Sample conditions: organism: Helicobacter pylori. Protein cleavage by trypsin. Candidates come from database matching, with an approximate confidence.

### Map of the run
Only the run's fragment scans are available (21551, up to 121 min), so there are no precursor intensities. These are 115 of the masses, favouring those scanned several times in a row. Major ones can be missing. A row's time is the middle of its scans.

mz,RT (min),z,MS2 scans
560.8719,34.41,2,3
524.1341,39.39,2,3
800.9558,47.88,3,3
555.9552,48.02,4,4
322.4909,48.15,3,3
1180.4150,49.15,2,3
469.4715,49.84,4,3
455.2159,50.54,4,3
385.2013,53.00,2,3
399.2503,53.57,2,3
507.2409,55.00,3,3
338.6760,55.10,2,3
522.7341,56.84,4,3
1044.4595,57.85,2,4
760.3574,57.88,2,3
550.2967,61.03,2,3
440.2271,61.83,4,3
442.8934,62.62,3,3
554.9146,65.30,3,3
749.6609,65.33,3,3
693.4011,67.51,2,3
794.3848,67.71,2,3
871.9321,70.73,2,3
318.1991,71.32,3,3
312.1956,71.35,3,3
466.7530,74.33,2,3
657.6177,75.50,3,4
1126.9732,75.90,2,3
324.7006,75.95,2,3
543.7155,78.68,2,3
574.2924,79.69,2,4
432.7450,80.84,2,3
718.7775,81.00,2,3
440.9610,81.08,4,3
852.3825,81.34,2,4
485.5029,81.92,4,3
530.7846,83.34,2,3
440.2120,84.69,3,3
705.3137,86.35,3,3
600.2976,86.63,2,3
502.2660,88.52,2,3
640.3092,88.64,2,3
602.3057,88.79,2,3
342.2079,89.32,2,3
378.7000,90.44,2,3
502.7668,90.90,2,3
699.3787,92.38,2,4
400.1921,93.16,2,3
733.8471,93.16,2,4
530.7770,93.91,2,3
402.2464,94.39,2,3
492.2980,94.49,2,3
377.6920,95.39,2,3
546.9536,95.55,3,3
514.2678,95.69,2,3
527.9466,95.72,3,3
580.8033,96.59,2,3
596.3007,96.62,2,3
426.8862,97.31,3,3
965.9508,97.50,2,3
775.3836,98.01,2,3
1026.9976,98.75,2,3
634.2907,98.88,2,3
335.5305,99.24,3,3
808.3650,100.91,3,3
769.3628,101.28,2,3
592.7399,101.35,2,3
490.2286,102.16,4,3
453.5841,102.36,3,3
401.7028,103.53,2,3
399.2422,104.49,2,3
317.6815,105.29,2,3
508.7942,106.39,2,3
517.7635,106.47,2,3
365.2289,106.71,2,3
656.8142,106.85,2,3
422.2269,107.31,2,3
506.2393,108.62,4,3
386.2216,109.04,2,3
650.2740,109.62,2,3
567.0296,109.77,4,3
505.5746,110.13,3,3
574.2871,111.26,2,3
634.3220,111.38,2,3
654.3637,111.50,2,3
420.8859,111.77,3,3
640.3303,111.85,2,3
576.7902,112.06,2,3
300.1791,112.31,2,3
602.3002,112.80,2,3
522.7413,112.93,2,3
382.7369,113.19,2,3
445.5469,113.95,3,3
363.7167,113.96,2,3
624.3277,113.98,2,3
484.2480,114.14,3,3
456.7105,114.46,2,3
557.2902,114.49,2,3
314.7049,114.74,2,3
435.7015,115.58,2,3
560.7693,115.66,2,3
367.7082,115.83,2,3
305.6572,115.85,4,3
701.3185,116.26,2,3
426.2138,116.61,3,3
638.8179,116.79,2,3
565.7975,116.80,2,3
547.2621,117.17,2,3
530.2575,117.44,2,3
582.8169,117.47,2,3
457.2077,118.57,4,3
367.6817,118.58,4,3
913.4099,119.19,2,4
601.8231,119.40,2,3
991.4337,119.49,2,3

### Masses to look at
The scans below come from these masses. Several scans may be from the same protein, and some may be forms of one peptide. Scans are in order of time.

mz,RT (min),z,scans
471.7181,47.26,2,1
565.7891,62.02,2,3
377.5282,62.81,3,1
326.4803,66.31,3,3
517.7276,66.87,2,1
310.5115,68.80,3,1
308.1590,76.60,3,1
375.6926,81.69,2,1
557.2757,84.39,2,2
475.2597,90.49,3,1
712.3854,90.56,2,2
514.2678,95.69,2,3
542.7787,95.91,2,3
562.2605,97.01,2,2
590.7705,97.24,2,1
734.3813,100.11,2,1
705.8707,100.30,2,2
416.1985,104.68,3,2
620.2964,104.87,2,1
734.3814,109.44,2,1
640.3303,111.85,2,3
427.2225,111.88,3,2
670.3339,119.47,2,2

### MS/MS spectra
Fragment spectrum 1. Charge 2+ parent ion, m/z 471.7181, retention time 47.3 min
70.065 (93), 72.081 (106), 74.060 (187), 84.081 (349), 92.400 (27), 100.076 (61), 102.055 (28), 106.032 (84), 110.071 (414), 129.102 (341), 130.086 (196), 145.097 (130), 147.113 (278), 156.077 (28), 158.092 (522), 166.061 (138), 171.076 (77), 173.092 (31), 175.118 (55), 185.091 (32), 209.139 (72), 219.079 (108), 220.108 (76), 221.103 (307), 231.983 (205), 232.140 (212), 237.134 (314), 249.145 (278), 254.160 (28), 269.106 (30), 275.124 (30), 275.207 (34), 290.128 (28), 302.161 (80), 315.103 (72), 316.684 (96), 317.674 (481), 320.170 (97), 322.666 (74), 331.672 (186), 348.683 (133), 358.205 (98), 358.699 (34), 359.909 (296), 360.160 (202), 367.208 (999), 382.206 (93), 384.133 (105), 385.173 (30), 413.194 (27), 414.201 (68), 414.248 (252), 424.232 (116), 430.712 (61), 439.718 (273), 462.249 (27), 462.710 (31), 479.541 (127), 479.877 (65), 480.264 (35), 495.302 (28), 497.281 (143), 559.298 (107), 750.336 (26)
Explained peaks:
m/z 147.113: y1 +K
m/z 275.207: y2 +K
m/z 559.298: y4 +HM[Oxidation]
m/z 348.683: y5++ +H
m/z 414.201: y6++ +M
m/z 384.133: b3 +DMH
m/z 129.102: y1-H2O
m/z 130.086: y1-NH3
m/z 495.302: y4-CH4SO
m/z 316.684: y5-CH4SO++
m/z 382.206: y6-CH4SO++
m/z 219.079: a2
m/z 439.718: prec-CH4SO++
m/z 462.710: prec-H2O++
m/z 84.081: immonium K-NH3
m/z 110.071: immonium H
Interpretation: DMHHM[Oxidation]KK (strong)
Protein: a variant or close relative of Catalase (katA, P77872)

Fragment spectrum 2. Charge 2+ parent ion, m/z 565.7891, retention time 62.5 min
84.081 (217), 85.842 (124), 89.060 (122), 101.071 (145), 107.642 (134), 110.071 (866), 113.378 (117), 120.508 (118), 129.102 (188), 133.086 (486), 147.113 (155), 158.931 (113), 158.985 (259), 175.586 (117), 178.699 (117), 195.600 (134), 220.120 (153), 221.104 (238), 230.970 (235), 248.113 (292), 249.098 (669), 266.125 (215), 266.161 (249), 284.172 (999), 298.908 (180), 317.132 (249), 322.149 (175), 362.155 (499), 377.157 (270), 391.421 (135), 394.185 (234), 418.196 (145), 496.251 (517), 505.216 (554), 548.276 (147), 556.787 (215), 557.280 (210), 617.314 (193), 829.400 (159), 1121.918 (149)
Explained peaks:
m/z 147.113: y1 +K
m/z 284.172: y2 +H
m/z 496.251: y4 +PD
m/z 266.125: b2 +QH
m/z 394.185: b3 +Q
m/z 129.102: y1-H2O
m/z 266.161: y2-H2O
m/z 248.113: b2-H2O
m/z 249.098: b2-NH3
m/z 377.157: b3-NH3
m/z 505.216: b4-NH3
m/z 617.314: b5-H2O
m/z 829.400: b7-H2O
m/z 101.071: a1
m/z 556.787: prec-H2O++
m/z 557.280: prec-NH3++
m/z 84.081: immonium K-NH3
m/z 110.071: immonium H
Interpretation: QHQQIPDHK (very strong)
Protein: Cag pathogenicity island protein 3 (cag3, A0A2Z5VEI8)

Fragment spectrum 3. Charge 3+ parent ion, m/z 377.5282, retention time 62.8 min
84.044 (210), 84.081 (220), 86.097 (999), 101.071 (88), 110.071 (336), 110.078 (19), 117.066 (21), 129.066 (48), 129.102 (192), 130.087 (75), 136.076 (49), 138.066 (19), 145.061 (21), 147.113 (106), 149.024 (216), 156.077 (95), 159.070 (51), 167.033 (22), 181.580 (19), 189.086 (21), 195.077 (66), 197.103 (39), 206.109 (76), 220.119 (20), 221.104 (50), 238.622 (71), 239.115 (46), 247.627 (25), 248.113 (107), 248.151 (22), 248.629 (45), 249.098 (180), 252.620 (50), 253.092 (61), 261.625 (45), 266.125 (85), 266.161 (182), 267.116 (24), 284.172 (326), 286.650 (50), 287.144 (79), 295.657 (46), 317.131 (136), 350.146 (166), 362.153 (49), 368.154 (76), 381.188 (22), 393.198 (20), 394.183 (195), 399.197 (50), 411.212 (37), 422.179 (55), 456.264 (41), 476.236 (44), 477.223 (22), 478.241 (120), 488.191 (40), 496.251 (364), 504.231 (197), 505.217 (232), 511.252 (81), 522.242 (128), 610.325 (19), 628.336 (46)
The same neutral mass as scan 2, in a different charge state and at about the same time. Shared peaks include that scan's b2, b3, y1, y2 and y4.
Explained peaks:
m/z 147.113: y1 +K
m/z 284.172: y2 +H
m/z 399.197: y3 +D
m/z 496.251: y4 +P
m/z 248.629: y4++
m/z 266.125: b2 +QH
m/z 394.183: b3 +Q
m/z 522.242: b4 +Q
m/z 261.625: b4++
m/z 129.102: y1-H2O
m/z 130.087: y1-NH3
m/z 266.161: y2-H2O
m/z 381.188: y3-H2O
m/z 478.241: y4-H2O
m/z 248.113: b2-H2O
m/z 249.098: b2-NH3
m/z 504.231: b4-H2O
m/z 505.217: b4-NH3
m/z 252.620: b4-H2O++
m/z 101.071: a1
m/z 253.092: int DH
m/z 350.146: int PDH
m/z 84.044: immonium Q-NH3
m/z 84.081: immonium K-NH3
m/z 86.097: immonium L/I
m/z 110.071: immonium H
Interpretation: QHQQIPDHK (very strong)
Protein: Cag pathogenicity island protein 3 (cag3, A0A2Z5VEI8)

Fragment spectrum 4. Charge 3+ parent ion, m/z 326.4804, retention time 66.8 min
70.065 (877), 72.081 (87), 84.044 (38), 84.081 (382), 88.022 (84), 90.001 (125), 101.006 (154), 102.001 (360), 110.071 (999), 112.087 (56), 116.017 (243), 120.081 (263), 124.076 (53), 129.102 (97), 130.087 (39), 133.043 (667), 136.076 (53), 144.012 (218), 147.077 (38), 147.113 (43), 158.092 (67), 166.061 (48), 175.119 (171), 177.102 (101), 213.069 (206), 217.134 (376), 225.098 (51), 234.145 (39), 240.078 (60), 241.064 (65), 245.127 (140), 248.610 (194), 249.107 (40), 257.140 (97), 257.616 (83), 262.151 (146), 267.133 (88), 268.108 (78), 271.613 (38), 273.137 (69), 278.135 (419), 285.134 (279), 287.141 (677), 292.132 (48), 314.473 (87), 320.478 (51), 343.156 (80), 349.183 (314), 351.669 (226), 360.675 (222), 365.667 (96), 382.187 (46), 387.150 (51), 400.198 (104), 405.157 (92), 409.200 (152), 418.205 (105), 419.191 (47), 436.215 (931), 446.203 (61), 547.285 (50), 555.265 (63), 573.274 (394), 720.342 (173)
Explained peaks:
m/z 175.119: y1 +R
m/z 262.151: y2 +S
m/z 349.183: y3 +S
m/z 436.215: y4 +S
m/z 573.274: y5 +H
m/z 287.141: y5++
m/z 720.342: y6 +F
m/z 360.675: y6++
m/z 409.200: y7++ +P
m/z 273.137: y7+++
m/z 405.157: b3 +C[Carbamidomethyl]PF
m/z 271.613: b4++ +H
m/z 158.092: y1-NH3
m/z 245.127: y2-NH3
m/z 418.205: y4-H2O
m/z 419.191: y4-NH3
m/z 555.265: y5-H2O
m/z 278.135: y5-H2O++
m/z 351.669: y6-H2O++
m/z 400.198: y7-H2O++
m/z 240.078: b2-H2O
m/z 387.150: b3-H2O
m/z 133.043: a1
m/z 320.478: prec-H2O+++
m/z 225.098: int HS
m/z 257.140: int FH-CO
m/z 285.134: int FH
m/z 382.187: int PFH
m/z 70.065: immonium P
m/z 110.071: immonium H
m/z 112.087: immonium R-NH3
m/z 120.081: immonium F
Interpretation: C[Carbamidomethyl]PFHSSSR (very strong)
Protein: Catalase (katA, P77872)

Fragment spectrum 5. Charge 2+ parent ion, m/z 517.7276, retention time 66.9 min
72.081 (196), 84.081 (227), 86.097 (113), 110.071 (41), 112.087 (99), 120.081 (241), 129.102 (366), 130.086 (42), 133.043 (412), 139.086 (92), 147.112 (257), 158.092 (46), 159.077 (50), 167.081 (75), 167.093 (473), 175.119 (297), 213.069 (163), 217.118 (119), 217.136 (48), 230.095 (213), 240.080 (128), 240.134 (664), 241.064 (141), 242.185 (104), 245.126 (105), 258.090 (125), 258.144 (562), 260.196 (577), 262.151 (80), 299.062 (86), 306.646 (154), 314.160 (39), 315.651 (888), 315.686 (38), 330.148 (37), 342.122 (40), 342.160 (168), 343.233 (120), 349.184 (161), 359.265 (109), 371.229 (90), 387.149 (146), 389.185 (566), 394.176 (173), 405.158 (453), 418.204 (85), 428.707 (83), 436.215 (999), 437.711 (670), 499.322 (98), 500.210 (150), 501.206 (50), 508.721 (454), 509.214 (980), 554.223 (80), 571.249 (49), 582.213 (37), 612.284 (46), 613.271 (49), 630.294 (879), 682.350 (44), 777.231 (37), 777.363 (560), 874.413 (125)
Against scan 4, the neutral mass is about 57.02 Da heavier. Recurring here: that scan's b3, y1, y2, y3 and y4. Moved by the same mass, divided by the ion's charge: scan 4's y5 to 630.294, y5++ to 315.651, y6 to 777.363, y6++ to 389.185, y7++ to 437.711.
Explained peaks:
m/z 175.119: y1 +R
m/z 262.151: y2 +S
m/z 349.184: y3 +S
m/z 436.215: y4 +S
m/z 630.294: y5 +H[Carbamidomethyl]
m/z 315.651: y5++
m/z 777.363: y6 +F
m/z 389.185: y6++
m/z 874.413: y7 +P
m/z 437.711: y7++
m/z 258.090: b2 +C[Carbamidomethyl]P
m/z 405.158: b3 +F
m/z 158.092: y1-NH3
m/z 245.126: y2-NH3
m/z 418.204: y4-H2O
m/z 612.284: y5-H2O
m/z 613.271: y5-NH3
m/z 306.646: y5-H2O++
m/z 428.707: y7-H2O++
m/z 240.080: b2-H2O
m/z 133.043: a1
m/z 230.095: a2
m/z 508.721: prec-H2O++
m/z 509.214: prec-NH3++
m/z 110.071: immonium H
m/z 112.087: immonium R-NH3
m/z 120.081: immonium F
Interpretation: C[Carbamidomethyl]PFH[Carbamidomethyl]SSSR (strong)
Protein: Catalase (katA, P77872)

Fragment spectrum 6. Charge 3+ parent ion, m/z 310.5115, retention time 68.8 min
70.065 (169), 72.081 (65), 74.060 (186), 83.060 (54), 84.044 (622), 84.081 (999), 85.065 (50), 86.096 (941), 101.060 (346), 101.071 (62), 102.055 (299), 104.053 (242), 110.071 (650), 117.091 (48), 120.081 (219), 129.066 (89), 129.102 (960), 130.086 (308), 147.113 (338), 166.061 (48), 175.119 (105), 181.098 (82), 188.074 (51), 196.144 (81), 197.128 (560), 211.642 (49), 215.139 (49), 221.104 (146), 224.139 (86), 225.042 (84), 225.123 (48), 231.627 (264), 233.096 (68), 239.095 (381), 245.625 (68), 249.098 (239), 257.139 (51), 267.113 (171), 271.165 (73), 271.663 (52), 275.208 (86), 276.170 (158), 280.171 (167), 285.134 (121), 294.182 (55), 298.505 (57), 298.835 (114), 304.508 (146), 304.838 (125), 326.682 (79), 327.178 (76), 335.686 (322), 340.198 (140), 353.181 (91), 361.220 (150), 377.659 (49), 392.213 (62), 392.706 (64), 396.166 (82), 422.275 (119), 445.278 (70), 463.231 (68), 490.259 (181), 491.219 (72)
Explained peaks:
m/z 147.113: y1 +K
m/z 74.060: y1++
m/z 275.208: y2 +K
m/z 422.275: y3 +F
m/z 211.642: y3++
m/z 280.171: y4++ +H
m/z 392.213: b6++
m/z 129.102: y1-H2O
m/z 130.086: y1-NH3
m/z 335.686: y5-H2O++
m/z 224.139: b2-H2O
m/z 225.123: b2-NH3
m/z 353.181: b3-H2O
m/z 245.625: b4-H2O++
m/z 101.071: a1
m/z 304.508: prec-H2O+++
m/z 304.838: prec-NH3+++
m/z 84.044: immonium E-H2O
m/z 84.081: immonium K-NH3
m/z 86.096: immonium L/I
m/z 102.055: immonium E
m/z 110.071: immonium H
m/z 120.081: immonium F
Interpretation: QLEHFKK (strong)
Protein: Catalase (katA, P77872)

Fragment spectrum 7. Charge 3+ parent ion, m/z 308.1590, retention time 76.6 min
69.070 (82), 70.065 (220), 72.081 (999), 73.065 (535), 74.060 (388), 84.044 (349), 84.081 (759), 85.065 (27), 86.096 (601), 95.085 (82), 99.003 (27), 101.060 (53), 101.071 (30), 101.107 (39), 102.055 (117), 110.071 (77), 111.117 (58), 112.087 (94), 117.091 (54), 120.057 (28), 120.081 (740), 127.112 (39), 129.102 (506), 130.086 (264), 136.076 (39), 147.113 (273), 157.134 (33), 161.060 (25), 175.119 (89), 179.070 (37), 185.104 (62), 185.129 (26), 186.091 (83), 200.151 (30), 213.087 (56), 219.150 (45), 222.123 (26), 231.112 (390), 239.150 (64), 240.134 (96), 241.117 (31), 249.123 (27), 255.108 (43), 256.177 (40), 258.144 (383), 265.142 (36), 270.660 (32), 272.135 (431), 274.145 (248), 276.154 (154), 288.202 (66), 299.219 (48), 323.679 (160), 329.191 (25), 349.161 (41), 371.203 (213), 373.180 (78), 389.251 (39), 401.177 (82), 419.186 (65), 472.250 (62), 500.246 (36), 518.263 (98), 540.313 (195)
Explained peaks:
m/z 147.113: y1 +K
m/z 74.060: y1++
m/z 276.154: y2 +E
m/z 274.145: y4++ +RD
m/z 323.679: y5++ +V
m/z 129.102: y1-H2O
m/z 130.086: y1-NH3
m/z 258.144: y2-H2O
m/z 265.142: y4-H2O++
m/z 102.055: a1
m/z 249.123: a2
m/z 371.203: int VRD
m/z 401.177: int RDE
m/z 500.246: int VRDE
m/z 72.081: immonium V
m/z 84.044: immonium E-H2O
m/z 84.081: immonium K-NH3
m/z 101.107: immonium K
m/z 112.087: immonium R-NH3
m/z 120.081: immonium F
Interpretation: EFVRDEK (weak)
Protein: Ribonuclease Y (rny, O25455), if the peptide is right

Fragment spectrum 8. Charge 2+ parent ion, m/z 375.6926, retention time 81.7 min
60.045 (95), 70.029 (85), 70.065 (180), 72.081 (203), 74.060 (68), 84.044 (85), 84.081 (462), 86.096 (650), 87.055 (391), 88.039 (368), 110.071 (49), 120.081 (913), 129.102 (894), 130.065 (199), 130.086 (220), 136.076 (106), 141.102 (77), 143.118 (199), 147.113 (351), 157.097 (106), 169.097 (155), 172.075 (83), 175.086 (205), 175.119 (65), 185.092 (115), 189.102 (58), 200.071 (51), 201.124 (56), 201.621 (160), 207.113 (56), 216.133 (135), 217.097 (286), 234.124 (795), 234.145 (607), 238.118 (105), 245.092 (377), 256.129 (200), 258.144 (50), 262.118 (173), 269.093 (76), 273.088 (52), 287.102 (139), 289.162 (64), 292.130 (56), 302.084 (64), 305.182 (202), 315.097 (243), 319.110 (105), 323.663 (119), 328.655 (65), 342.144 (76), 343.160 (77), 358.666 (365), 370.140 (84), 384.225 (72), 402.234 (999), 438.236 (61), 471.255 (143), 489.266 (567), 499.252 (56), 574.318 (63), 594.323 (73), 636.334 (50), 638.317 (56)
Explained peaks:
m/z 147.113: y1 +K
m/z 234.145: y2 +S
m/z 305.182: y3 +A
m/z 402.234: y4 +P
m/z 201.621: y4++
m/z 489.266: y5 +S
m/z 636.334: y6 +F
m/z 262.118: b2 +NF
m/z 129.102: y1-H2O
m/z 130.086: y1-NH3
m/z 216.133: y2-H2O
m/z 384.225: y4-H2O
m/z 471.255: y5-H2O
m/z 245.092: b2-NH3
m/z 87.055: a1
m/z 234.124: a2
m/z 141.102: int PA-CO
m/z 157.097: int SP-CO
m/z 169.097: int PA
m/z 185.092: int SP
m/z 238.118: int SPA-H2O
m/z 256.129: int SPA
m/z 343.160: int SPAS
m/z 60.045: immonium S
m/z 70.065: immonium P
m/z 84.081: immonium K-NH3
m/z 120.081: immonium F
Interpretation: NFSPASK (very strong)
Protein: Valyl-tRNA synthetase (A0A6F8EW63)

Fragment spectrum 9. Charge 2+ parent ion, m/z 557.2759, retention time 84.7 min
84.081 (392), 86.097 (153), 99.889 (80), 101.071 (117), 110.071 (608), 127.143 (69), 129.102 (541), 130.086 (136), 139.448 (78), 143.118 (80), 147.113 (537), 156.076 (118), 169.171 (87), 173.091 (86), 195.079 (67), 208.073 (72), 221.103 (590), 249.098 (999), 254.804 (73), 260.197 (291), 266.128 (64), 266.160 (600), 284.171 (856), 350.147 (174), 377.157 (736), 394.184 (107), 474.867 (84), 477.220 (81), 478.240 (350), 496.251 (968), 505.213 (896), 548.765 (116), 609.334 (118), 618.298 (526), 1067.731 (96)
Relative to scan 3, the neutral mass is about 17.03 Da lighter. The peaks in common include scan 3's y1, y2 and y4. Shifted by that mass: that scan's b2 to 249.098, b3 to 377.157, b4 to 505.213.
Explained peaks:
m/z 147.113: y1 +K
m/z 284.171: y2 +H
m/z 496.251: y4 +PD
m/z 609.334: y5 +I
m/z 249.098: b2 +[Gln->pyro-Glu]-QH
m/z 377.157: b3 +Q
m/z 505.213: b4 +Q
m/z 618.298: b5 +I
m/z 129.102: y1-H2O
m/z 130.086: y1-NH3
m/z 266.160: y2-H2O
m/z 478.240: y4-H2O
m/z 221.103: a2
m/z 477.220: a4
m/z 548.765: prec-NH3++
m/z 350.147: int PDH
m/z 394.184: int HQQ
m/z 84.081: immonium K-NH3
m/z 86.097: immonium L/I
m/z 101.071: immonium Q
m/z 110.071: immonium H
Interpretation: [Gln->pyro-Glu]-QHQQIPDHK (very strong)
Protein: Cag pathogenicity island protein 3 (cag3, A0A2Z5VEI8)

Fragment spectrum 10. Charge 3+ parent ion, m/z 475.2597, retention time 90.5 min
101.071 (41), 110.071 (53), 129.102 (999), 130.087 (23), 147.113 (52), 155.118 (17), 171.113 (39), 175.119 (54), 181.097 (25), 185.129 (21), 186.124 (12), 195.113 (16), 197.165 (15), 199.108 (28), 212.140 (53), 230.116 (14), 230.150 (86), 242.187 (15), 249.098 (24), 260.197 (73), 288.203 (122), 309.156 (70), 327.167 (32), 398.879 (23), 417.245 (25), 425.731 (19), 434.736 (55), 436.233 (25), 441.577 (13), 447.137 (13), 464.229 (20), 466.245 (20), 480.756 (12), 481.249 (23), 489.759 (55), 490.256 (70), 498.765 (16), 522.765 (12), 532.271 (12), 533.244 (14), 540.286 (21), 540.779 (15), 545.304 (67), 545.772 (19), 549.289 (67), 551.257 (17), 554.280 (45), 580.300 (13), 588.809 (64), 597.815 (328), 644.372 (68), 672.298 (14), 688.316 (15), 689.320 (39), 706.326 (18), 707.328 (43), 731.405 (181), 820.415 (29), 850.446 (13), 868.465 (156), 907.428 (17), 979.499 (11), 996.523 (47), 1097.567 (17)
Explained peaks:
m/z 175.119: y1 +R
m/z 288.203: y2 +L
m/z 417.245: y3 +E
m/z 545.304: y4 +Q
m/z 644.372: y5 +V
m/z 731.405: y6 +S
m/z 868.465: y7 +H
m/z 434.736: y7++
m/z 996.523: y8 +Q
m/z 498.765: y8++
m/z 1097.567: y9 +T
m/z 549.289: y9++
m/z 597.815: y10++ +P
m/z 398.879: y10+++
m/z 441.577: y11+++ +K
m/z 230.150: b2 +TK
m/z 850.446: y7-H2O
m/z 425.731: y7-H2O++
m/z 979.499: y8-NH3
m/z 489.759: y8-H2O++
m/z 490.256: y8-NH3++
m/z 540.286: y9-H2O++
m/z 540.779: y9-NH3++
m/z 588.809: y10-H2O++
m/z 212.140: b2-H2O
m/z 171.113: int PT-CO
m/z 181.097: int PT-H2O
m/z 199.108: int PT
m/z 230.116: int TQ
m/z 309.156: int PTQ-H2O
m/z 327.167: int PTQ
m/z 464.229: int PTQH
m/z 551.257: int PTQHS
m/z 101.071: immonium Q
m/z 110.071: immonium H
Interpretation: TKPTQHSVQELR (very strong)
Protein: CTP synthase (pyrG, Q9ZM99)

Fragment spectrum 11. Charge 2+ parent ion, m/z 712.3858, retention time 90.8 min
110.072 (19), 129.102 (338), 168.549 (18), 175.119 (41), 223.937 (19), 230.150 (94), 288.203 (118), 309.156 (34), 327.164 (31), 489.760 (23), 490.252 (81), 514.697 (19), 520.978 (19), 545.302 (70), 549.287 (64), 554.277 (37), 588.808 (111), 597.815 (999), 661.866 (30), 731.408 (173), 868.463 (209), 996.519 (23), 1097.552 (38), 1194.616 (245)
The same neutral mass as scan 10, in a different charge state and at about the same time. The peaks in common include scan 10's y2, y4, y6, y7, y8, y9, y9++ and y10++.
Explained peaks:
m/z 175.119: y1 +R
m/z 288.203: y2 +L
m/z 545.302: y4 +QE
m/z 731.408: y6 +SV
m/z 868.463: y7 +H
m/z 996.519: y8 +Q
m/z 1097.552: y9 +T
m/z 549.287: y9++
m/z 1194.616: y10 +P
m/z 597.815: y10++
m/z 661.866: y11++ +K
m/z 230.150: b2 +TK
m/z 489.760: y8-H2O++
m/z 490.252: y8-NH3++
m/z 588.808: y10-H2O++
m/z 309.156: int PTQ-H2O
m/z 327.164: int PTQ
m/z 110.072: immonium H
Interpretation: TKPTQHSVQELR (very strong)
Protein: CTP synthase (pyrG, Q9ZM99)

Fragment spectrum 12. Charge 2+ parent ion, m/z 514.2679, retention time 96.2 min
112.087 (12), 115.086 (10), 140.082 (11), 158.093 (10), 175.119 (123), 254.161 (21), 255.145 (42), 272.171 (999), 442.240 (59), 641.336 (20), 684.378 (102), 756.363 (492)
Explained peaks:
m/z 175.119: y1 +R
m/z 272.171: y2 +P
m/z 641.336: b7
m/z 756.363: b8 +D
m/z 158.093: y1-NH3
m/z 254.161: y2-H2O
m/z 255.145: y2-NH3
m/z 442.240: int DAVR
m/z 112.087: immonium R-NH3
Interpretation: GAADAVRDPR (strong)
Protein: a variant or close relative of Catalase (katA, P77872)

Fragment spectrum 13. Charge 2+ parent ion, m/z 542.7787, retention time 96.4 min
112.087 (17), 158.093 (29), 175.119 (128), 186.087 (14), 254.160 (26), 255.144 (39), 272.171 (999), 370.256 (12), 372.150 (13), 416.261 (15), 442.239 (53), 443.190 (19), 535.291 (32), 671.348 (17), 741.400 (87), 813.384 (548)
Compared with scan 12, this peptide measures about 57.02 Da heavier. The peaks in common include scan 12's y1 and y2. Shifted by that mass: scan 12's b8 to 813.384.
Explained peaks:
m/z 175.119: y1 +R
m/z 272.171: y2 +P
m/z 186.087: b2 +[Carbamidomethyl]-GA
m/z 372.150: b4 +AD
m/z 443.190: b5 +A
m/z 813.384: b8 +VRD
m/z 254.160: y2-H2O
m/z 255.144: y2-NH3
m/z 158.093: a2
m/z 442.239: int DAVR
m/z 112.087: immonium R-NH3
Interpretation: [Carbamidomethyl]-GAADAVRDPR (moderate)
Protein: a variant or close relative of Catalase (katA, P77872), if the peptide is right

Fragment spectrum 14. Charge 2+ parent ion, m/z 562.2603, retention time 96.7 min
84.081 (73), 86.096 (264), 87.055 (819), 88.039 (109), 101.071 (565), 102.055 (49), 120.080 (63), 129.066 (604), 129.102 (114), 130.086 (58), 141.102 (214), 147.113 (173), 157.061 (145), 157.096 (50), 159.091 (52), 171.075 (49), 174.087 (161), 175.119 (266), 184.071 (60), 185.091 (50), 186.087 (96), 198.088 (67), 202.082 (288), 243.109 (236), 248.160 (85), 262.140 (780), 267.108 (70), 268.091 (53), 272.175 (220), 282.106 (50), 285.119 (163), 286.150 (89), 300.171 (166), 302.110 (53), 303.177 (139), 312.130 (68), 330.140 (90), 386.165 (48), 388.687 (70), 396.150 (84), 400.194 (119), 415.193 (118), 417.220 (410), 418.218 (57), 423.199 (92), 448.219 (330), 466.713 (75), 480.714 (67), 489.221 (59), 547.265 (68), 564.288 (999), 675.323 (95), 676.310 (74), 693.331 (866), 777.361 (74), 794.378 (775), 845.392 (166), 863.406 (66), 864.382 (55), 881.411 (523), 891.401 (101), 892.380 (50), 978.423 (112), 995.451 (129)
Explained peaks:
m/z 175.119: y1 +R
m/z 303.177: y2 +Q
m/z 417.220: y3 +N
m/z 564.288: y4 +F
m/z 693.331: y5 +E
m/z 794.378: y6 +T
m/z 881.411: y7 +S
m/z 995.451: y8 +N
m/z 129.066: b2 +GA
m/z 243.109: b3 +N
m/z 330.140: b4 +S
m/z 286.150: y2-NH3
m/z 400.194: y3-NH3
m/z 547.265: y4-NH3
m/z 675.323: y5-H2O
m/z 676.310: y5-NH3
m/z 388.687: y6-H2O++
m/z 863.406: y7-H2O
m/z 864.382: y7-NH3
m/z 978.423: y8-NH3
m/z 489.221: y8-H2O++
m/z 312.130: b4-H2O
m/z 101.071: a2
m/z 174.087: int NS-CO
m/z 184.071: int NS-H2O
m/z 186.087: int AN
m/z 202.082: int NS
m/z 87.055: immonium N
m/z 102.055: immonium E
m/z 120.080: immonium F
Interpretation: GANSTEFNQR (very strong)
Protein: CTP synthase (pyrG, Q9ZM99)

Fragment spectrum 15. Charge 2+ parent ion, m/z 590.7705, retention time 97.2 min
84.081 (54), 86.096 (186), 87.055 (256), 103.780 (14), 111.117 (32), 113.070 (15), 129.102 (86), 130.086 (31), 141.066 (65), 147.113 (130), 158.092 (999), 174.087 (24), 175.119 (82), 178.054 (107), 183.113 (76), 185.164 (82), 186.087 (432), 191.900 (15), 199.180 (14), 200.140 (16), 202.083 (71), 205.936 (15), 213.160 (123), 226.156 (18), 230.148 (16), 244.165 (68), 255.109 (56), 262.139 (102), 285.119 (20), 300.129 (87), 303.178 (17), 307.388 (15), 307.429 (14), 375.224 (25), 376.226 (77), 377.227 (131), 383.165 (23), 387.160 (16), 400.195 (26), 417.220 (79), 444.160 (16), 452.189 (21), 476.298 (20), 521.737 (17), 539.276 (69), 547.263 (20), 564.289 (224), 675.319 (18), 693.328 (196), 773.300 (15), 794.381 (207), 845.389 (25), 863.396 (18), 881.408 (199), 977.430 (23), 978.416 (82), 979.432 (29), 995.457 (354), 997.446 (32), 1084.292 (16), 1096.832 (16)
Against scan 14, the neutral mass is about 57.02 Da heavier. Shared peaks include scan 14's y1, y2, y3, y4, y5, y6, y7 and y8. Shifted by that mass: that scan's b2 to 186.087, b3 to 300.129, b4 to 387.160.
Explained peaks:
m/z 175.119: y1 +R
m/z 303.178: y2 +Q
m/z 417.220: y3 +N
m/z 564.289: y4 +F
m/z 693.328: y5 +E
m/z 794.381: y6 +T
m/z 881.408: y7 +S
m/z 995.457: y8 +N
m/z 186.087: b2 +[Carbamidomethyl]-GA
m/z 300.129: b3 +N
m/z 387.160: b4 +S
m/z 400.195: y3-NH3
m/z 547.263: y4-NH3
m/z 675.319: y5-H2O
m/z 863.396: y7-H2O
m/z 977.430: y8-H2O
m/z 978.416: y8-NH3
m/z 87.055: a1
m/z 158.092: a2
m/z 174.087: int NS-CO
m/z 202.083: int NS
Interpretation: [Carbamidomethyl]-GANSTEFNQR (moderate)
Protein: CTP synthase (pyrG, Q9ZM99), if the peptide is right

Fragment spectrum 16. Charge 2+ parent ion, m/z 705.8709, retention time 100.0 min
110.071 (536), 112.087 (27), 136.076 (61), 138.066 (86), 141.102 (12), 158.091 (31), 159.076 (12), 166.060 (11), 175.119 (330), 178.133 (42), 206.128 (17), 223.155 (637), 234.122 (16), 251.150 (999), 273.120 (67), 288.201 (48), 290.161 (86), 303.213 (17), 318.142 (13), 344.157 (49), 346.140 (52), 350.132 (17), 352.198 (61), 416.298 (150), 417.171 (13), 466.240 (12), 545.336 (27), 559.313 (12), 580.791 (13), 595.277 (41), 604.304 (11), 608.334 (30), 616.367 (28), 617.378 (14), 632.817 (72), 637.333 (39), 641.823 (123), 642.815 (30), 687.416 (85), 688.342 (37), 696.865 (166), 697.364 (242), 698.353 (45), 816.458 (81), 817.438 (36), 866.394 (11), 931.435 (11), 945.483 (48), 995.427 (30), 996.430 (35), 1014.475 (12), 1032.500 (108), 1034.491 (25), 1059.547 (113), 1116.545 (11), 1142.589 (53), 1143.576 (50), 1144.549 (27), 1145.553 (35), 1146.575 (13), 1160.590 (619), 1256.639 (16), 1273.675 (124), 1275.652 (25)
Explained peaks:
m/z 303.213: y2 +RK
m/z 416.298: y3 +I
m/z 545.336: y4 +E
m/z 616.367: y5 +A
m/z 687.416: y6 +A
m/z 816.458: y7 +E
m/z 945.483: y8 +E
m/z 1059.547: y9 +N
m/z 1160.590: y10 +T
m/z 580.791: y10++
m/z 1273.675: y11 +L
m/z 637.333: y11++
m/z 251.150: b2 +HL
m/z 352.198: b3 +T
m/z 466.240: b4 +N
m/z 595.277: b5 +E
m/z 866.394: b8 +EAA
m/z 995.427: b9 +E
m/z 632.817: b11++ +IR
m/z 1142.589: y10-H2O
m/z 1143.576: y10-NH3
m/z 1256.639: y11-NH3
m/z 223.155: a2
m/z 696.865: prec-H2O++
m/z 697.364: prec-NH3++
m/z 110.071: immonium H
m/z 112.087: immonium R-NH3
m/z 996.430: b9 isotope
Interpretation: HLTNEEAAEIRK (very strong)
Protein: a variant or close relative of Catalase (katA, P77872)

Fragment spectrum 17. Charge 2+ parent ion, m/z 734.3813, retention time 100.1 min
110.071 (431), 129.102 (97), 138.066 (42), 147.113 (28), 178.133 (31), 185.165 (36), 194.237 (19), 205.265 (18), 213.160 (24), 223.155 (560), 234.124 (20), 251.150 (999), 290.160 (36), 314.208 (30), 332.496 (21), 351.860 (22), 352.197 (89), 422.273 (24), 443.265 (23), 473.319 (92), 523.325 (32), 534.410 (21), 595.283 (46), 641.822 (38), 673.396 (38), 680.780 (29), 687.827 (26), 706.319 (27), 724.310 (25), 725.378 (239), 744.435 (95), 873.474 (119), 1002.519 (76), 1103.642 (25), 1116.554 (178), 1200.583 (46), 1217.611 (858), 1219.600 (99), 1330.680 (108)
Explained peaks:
m/z 147.113: y1 +K
m/z 673.396: y5
m/z 744.435: y6 +A
m/z 873.474: y7 +E
m/z 1002.519: y8 +E
m/z 1116.554: y9 +N
m/z 1217.611: y10 +T
m/z 251.150: b2 +HL
m/z 352.197: b3 +T
m/z 595.283: b5 +NE
m/z 129.102: y1-H2O
m/z 1200.583: y10-NH3
m/z 706.319: b6-H2O
m/z 223.155: a2
m/z 725.378: prec-H2O++
m/z 110.071: immonium H
Interpretation: HLTNEEAAE[Carbamidomethyl]IRK (weak)
Protein: a variant or close relative of Catalase (katA, P77872), if the peptide is right

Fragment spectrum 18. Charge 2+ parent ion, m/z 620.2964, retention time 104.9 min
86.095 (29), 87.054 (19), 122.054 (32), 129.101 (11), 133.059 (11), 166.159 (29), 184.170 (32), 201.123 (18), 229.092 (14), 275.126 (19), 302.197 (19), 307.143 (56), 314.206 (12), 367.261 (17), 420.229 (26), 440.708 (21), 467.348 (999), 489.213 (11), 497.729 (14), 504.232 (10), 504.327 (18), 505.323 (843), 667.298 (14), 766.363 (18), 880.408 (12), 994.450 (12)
Explained peaks:
m/z 133.059: y1 +N
m/z 275.126: b2 +HH
m/z 504.232: b4 +QT
m/z 667.298: b5 +Y
m/z 766.363: b6 +V
m/z 880.408: b7 +N
m/z 440.708: b7++
m/z 994.450: b8 +N
m/z 497.729: b8++
m/z 489.213: b8-NH3++
m/z 86.095: immonium L/I
m/z 87.054: immonium N
Interpretation: HHQTYVNNLN (strong)
Protein: Superoxide dismutase [Fe] (sodB, P43312)

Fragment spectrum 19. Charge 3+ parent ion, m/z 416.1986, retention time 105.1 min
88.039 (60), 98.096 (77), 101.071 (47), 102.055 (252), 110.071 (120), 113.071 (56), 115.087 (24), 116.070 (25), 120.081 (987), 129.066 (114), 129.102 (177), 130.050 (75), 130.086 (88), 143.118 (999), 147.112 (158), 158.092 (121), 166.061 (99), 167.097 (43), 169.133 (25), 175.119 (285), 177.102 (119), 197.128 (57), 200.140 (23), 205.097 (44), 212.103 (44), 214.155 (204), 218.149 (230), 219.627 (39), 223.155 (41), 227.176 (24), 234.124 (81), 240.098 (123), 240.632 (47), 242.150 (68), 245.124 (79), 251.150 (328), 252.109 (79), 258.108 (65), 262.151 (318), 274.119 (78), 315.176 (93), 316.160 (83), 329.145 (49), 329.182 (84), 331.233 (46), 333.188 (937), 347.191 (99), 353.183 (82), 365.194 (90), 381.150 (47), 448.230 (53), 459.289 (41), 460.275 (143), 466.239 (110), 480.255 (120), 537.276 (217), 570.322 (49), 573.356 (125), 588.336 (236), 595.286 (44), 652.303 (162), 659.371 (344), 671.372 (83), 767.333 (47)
Explained peaks:
m/z 175.119: y1 +R
m/z 262.151: y2 +S
m/z 333.188: y3 +A
m/z 167.097: y3++
m/z 480.255: y4 +F
m/z 240.632: y4++
m/z 537.276: y5 +G
m/z 652.303: y6 +D
m/z 251.150: b2 +IH
m/z 365.194: b3 +N
m/z 466.239: b4 +T
m/z 595.286: b5 +E
m/z 767.333: b7 +DG
m/z 158.092: y1-NH3
m/z 245.124: y2-NH3
m/z 315.176: y3-H2O
m/z 316.160: y3-NH3
m/z 448.230: b4-H2O
m/z 223.155: a2
m/z 177.102: int GF-CO
m/z 205.097: int GF
m/z 252.109: int HN
m/z 88.039: immonium D
m/z 102.055: immonium E
m/z 110.071: immonium H
m/z 120.081: immonium F
Interpretation: IHNTEDGFASR (very strong)
Protein: Urease accessory protein UreH (ureH, Q09067)

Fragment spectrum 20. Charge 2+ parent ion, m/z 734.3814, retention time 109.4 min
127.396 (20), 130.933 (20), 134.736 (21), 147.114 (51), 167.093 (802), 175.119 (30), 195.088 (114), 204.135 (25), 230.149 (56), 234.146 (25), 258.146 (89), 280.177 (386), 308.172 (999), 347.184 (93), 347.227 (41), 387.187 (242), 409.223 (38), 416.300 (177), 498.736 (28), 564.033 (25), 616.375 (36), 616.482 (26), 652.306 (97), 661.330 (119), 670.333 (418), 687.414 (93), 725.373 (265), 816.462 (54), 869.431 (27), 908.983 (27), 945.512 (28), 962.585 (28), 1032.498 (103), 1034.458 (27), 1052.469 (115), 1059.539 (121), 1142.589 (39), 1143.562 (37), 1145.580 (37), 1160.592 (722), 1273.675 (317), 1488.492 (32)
Compared with scan 16, the neutral mass is about 57.02 Da heavier. Recurring here: scan 16's y3, y5, y6, y7, y9, y10 and y11. Shifted by that mass, divided by the ion's charge: that scan's b2 to 308.172, b3 to 409.223, b5 to 652.306, b9 to 1052.469, b11++ to 661.330.
Explained peaks:
m/z 147.114: y1 +K
m/z 416.300: y3 +IR
m/z 616.375: y5 +AE
m/z 687.414: y6 +A
m/z 816.462: y7 +E
m/z 945.512: y8 +E
m/z 1059.539: y9 +N
m/z 1160.592: y10 +T
m/z 1273.675: y11 +L
m/z 308.172: b2 +H[Carbamidomethyl]L
m/z 409.223: b3 +T
m/z 652.306: b5 +NE
m/z 1052.469: b9
m/z 661.330: b11++ +IR
m/z 1142.589: y10-H2O
m/z 1143.562: y10-NH3
m/z 1034.458: b9-H2O
m/z 167.093: a1
m/z 280.177: a2
m/z 725.373: prec-H2O++
Interpretation: H[Carbamidomethyl]LTNEEAAEIRK (moderate) or [Carbamidomethyl]-HLTNEEAAEIRK (very weak)
The peaks do not settle the modification site.
Protein: a variant or close relative of Catalase (katA, P77872)

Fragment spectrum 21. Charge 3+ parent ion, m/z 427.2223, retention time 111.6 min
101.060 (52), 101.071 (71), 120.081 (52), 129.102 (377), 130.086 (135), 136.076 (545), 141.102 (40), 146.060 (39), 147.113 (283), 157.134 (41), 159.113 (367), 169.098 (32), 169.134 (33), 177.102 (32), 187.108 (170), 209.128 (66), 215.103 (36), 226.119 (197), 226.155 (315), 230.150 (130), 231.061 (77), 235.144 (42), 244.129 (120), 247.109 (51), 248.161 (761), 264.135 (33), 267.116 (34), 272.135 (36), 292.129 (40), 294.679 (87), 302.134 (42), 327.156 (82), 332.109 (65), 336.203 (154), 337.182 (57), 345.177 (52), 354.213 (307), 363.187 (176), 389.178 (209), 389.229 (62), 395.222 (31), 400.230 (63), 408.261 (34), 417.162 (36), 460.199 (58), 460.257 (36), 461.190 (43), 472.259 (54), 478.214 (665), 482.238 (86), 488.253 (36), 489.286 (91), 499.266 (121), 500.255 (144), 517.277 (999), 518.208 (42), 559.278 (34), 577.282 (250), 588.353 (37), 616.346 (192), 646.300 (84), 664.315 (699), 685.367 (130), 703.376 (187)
Explained peaks:
m/z 147.113: y1 +K
m/z 248.161: y2 +T
m/z 363.187: y3 +D
m/z 478.214: y4 +D
m/z 577.282: y5 +V
m/z 664.315: y6 +S
m/z 226.155: b2 +KP
m/z 354.213: b3 +Q
m/z 517.277: b4 +Y
m/z 616.346: b5 +V
m/z 703.376: b6 +S
m/z 129.102: y1-H2O
m/z 130.086: y1-NH3
m/z 230.150: y2-H2O
m/z 345.177: y3-H2O
m/z 460.199: y4-H2O
m/z 461.190: y4-NH3
m/z 646.300: y6-H2O
m/z 209.128: b2-NH3
m/z 336.203: b3-H2O
m/z 169.098: b3-NH3++
m/z 499.266: b4-H2O
m/z 500.255: b4-NH3
m/z 685.367: b6-H2O
m/z 588.353: a5
m/z 159.113: int VS-CO
m/z 187.108: int VS
m/z 215.103: int VD
m/z 226.119: int PQ
m/z 231.061: int DD
m/z 264.135: int QY-CO
m/z 292.129: int QY
m/z 302.134: int SVD
m/z 332.109: int DDT
m/z 417.162: int SVDD
m/z 488.253: int PQYV
m/z 101.071: immonium Q
m/z 136.076: immonium Y
Interpretation: KPQYVSVDDTK (very strong)
Protein: Cag pathogenicity island protein 3 (cag3, A0A2Z5VEI8)

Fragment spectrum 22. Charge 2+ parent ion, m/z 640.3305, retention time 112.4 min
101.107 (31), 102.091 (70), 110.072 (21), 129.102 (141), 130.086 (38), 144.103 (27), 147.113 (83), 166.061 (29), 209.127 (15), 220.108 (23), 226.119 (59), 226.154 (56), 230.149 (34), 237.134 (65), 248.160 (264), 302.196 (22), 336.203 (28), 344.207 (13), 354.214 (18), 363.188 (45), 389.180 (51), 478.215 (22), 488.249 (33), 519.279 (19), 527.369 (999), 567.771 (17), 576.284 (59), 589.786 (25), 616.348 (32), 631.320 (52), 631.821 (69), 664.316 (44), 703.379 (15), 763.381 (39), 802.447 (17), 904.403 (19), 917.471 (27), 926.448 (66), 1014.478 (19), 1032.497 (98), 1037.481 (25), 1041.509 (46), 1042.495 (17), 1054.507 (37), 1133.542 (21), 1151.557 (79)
Same neutral mass as scan 21, at another charge. Recurring here: scan 21's b3, b5, b6, y1, y2, y3, y4 and y6.
Explained peaks:
m/z 147.113: y1 +K
m/z 248.160: y2 +T
m/z 363.188: y3 +D
m/z 478.215: y4 +D
m/z 664.316: y6 +SV
m/z 763.381: y7 +V
m/z 926.448: y8 +Y
m/z 1054.507: y9 +Q
m/z 1151.557: y10 +P
m/z 576.284: y10++
m/z 226.154: b2 +KP
m/z 354.214: b3 +Q
m/z 616.348: b5 +YV
m/z 703.379: b6 +S
m/z 802.447: b7 +V
m/z 917.471: b8 +D
m/z 1032.497: b9 +D
m/z 1133.542: b10 +T
m/z 129.102: y1-H2O
m/z 130.086: y1-NH3
m/z 230.149: y2-H2O
m/z 1037.481: y9-NH3
m/z 567.771: y10-NH3++
m/z 209.127: b2-NH3
m/z 336.203: b3-H2O
m/z 101.107: a1
m/z 631.320: prec-H2O++
m/z 631.821: prec-NH3++
m/z 226.119: int PQ
m/z 389.180: int PQY
m/z 488.249: int PQYV
Interpretation: KPQYVSVDDTK (very strong)
Protein: Cag pathogenicity island protein 3 (cag3, A0A2Z5VEI8)

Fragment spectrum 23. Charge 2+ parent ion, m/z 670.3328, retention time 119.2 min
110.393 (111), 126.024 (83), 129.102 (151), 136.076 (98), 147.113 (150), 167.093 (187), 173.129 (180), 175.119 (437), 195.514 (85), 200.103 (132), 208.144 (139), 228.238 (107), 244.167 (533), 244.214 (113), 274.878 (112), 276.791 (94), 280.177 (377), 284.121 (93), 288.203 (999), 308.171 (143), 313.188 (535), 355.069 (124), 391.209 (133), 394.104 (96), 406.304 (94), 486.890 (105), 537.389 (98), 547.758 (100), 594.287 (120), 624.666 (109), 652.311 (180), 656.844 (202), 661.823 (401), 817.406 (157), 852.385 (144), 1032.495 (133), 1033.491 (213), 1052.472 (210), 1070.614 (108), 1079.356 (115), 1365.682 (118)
Explained peaks:
m/z 175.119: y1 +R
m/z 288.203: y2 +I
m/z 817.406: y7
m/z 1032.495: y9 +TN
m/z 308.171: b2 +H[Carbamidomethyl]L
m/z 652.311: b5 +TNE
m/z 852.385: b7 +EA
m/z 1052.472: b9 +AE
m/z 391.209: b3-H2O
m/z 167.093: a1
m/z 280.177: a2
m/z 661.823: prec-NH3++
Interpretation: H[Carbamidomethyl]LTNEEAAEIR (weak) or [Carbamidomethyl]-HLTNEEAAEIR (very weak)
The peaks do not settle the modification site.
Protein: a variant or close relative of Catalase (katA, P77872), if the peptide is right

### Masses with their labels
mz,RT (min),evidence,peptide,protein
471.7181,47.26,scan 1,DMHHM[Oxidation]KK,a variant or close relative of katA
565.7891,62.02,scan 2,QHQQIPDHK,cag3
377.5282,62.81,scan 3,QHQQIPDHK,cag3
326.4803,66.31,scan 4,C[Carbamidomethyl]PFHSSSR,katA
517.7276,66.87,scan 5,C[Carbamidomethyl]PFH[Carbamidomethyl]SSSR,katA
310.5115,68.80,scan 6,QLEHFKK,katA
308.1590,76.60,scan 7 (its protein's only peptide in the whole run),EFVRDEK (uncertain),"rny, if the peptide is right (rests on one peptide)"
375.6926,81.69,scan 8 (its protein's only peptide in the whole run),NFSPASK,Valyl-tRNA synthetase (A0A6F8EW63) (rests on one peptide)
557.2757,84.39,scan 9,[Gln->pyro-Glu]-QHQQIPDHK,cag3
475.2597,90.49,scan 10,TKPTQHSVQELR,pyrG
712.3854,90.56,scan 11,TKPTQHSVQELR,pyrG
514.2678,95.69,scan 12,GAADAVRDPR,a variant or close relative of katA
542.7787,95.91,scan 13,[Carbamidomethyl]-GAADAVRDPR (uncertain),"a variant or close relative of katA, if the peptide is right"
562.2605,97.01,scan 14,GANSTEFNQR,pyrG
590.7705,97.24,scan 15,[Carbamidomethyl]-GANSTEFNQR (uncertain),"pyrG, if the peptide is right"
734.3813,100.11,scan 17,HLTNEEAAE[Carbamidomethyl]IRK (only a guess),"a variant or close relative of katA, if the peptide is right"
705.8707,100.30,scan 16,HLTNEEAAEIRK,a variant or close relative of katA
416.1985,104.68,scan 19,IHNTEDGFASR,ureH
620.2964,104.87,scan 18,HHQTYVNNLN,sodB
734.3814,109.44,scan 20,H[Carbamidomethyl]LTNEEAAEIRK (site uncertain),a variant or close relative of katA
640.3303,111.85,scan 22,KPQYVSVDDTK,cag3
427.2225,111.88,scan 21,KPQYVSVDDTK,cag3
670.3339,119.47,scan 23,H[Carbamidomethyl]LTNEEAAEIR (only a guess),"a variant or close relative of katA, if the peptide is right"

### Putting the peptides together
- Scans 1, 4, 5, 6, 12, 16 and 20: 5 peptides of Catalase (katA, P77872) or of its close relatives. Scans 13, 17 and 23 may belong here too.
- Scans 2, 3, 9, 21 and 22: 2 peptides of Cag pathogenicity island protein 3 (cag3, A0A2Z5VEI8). These scans cover residues 54-73 of its 481 residues.
- Scans 10, 11 and 14: 2 peptides of CTP synthase (pyrG, Q9ZM99). These scans cover residues 189-200 and 397-406 of its 538 residues. Scan 15 may belong here too.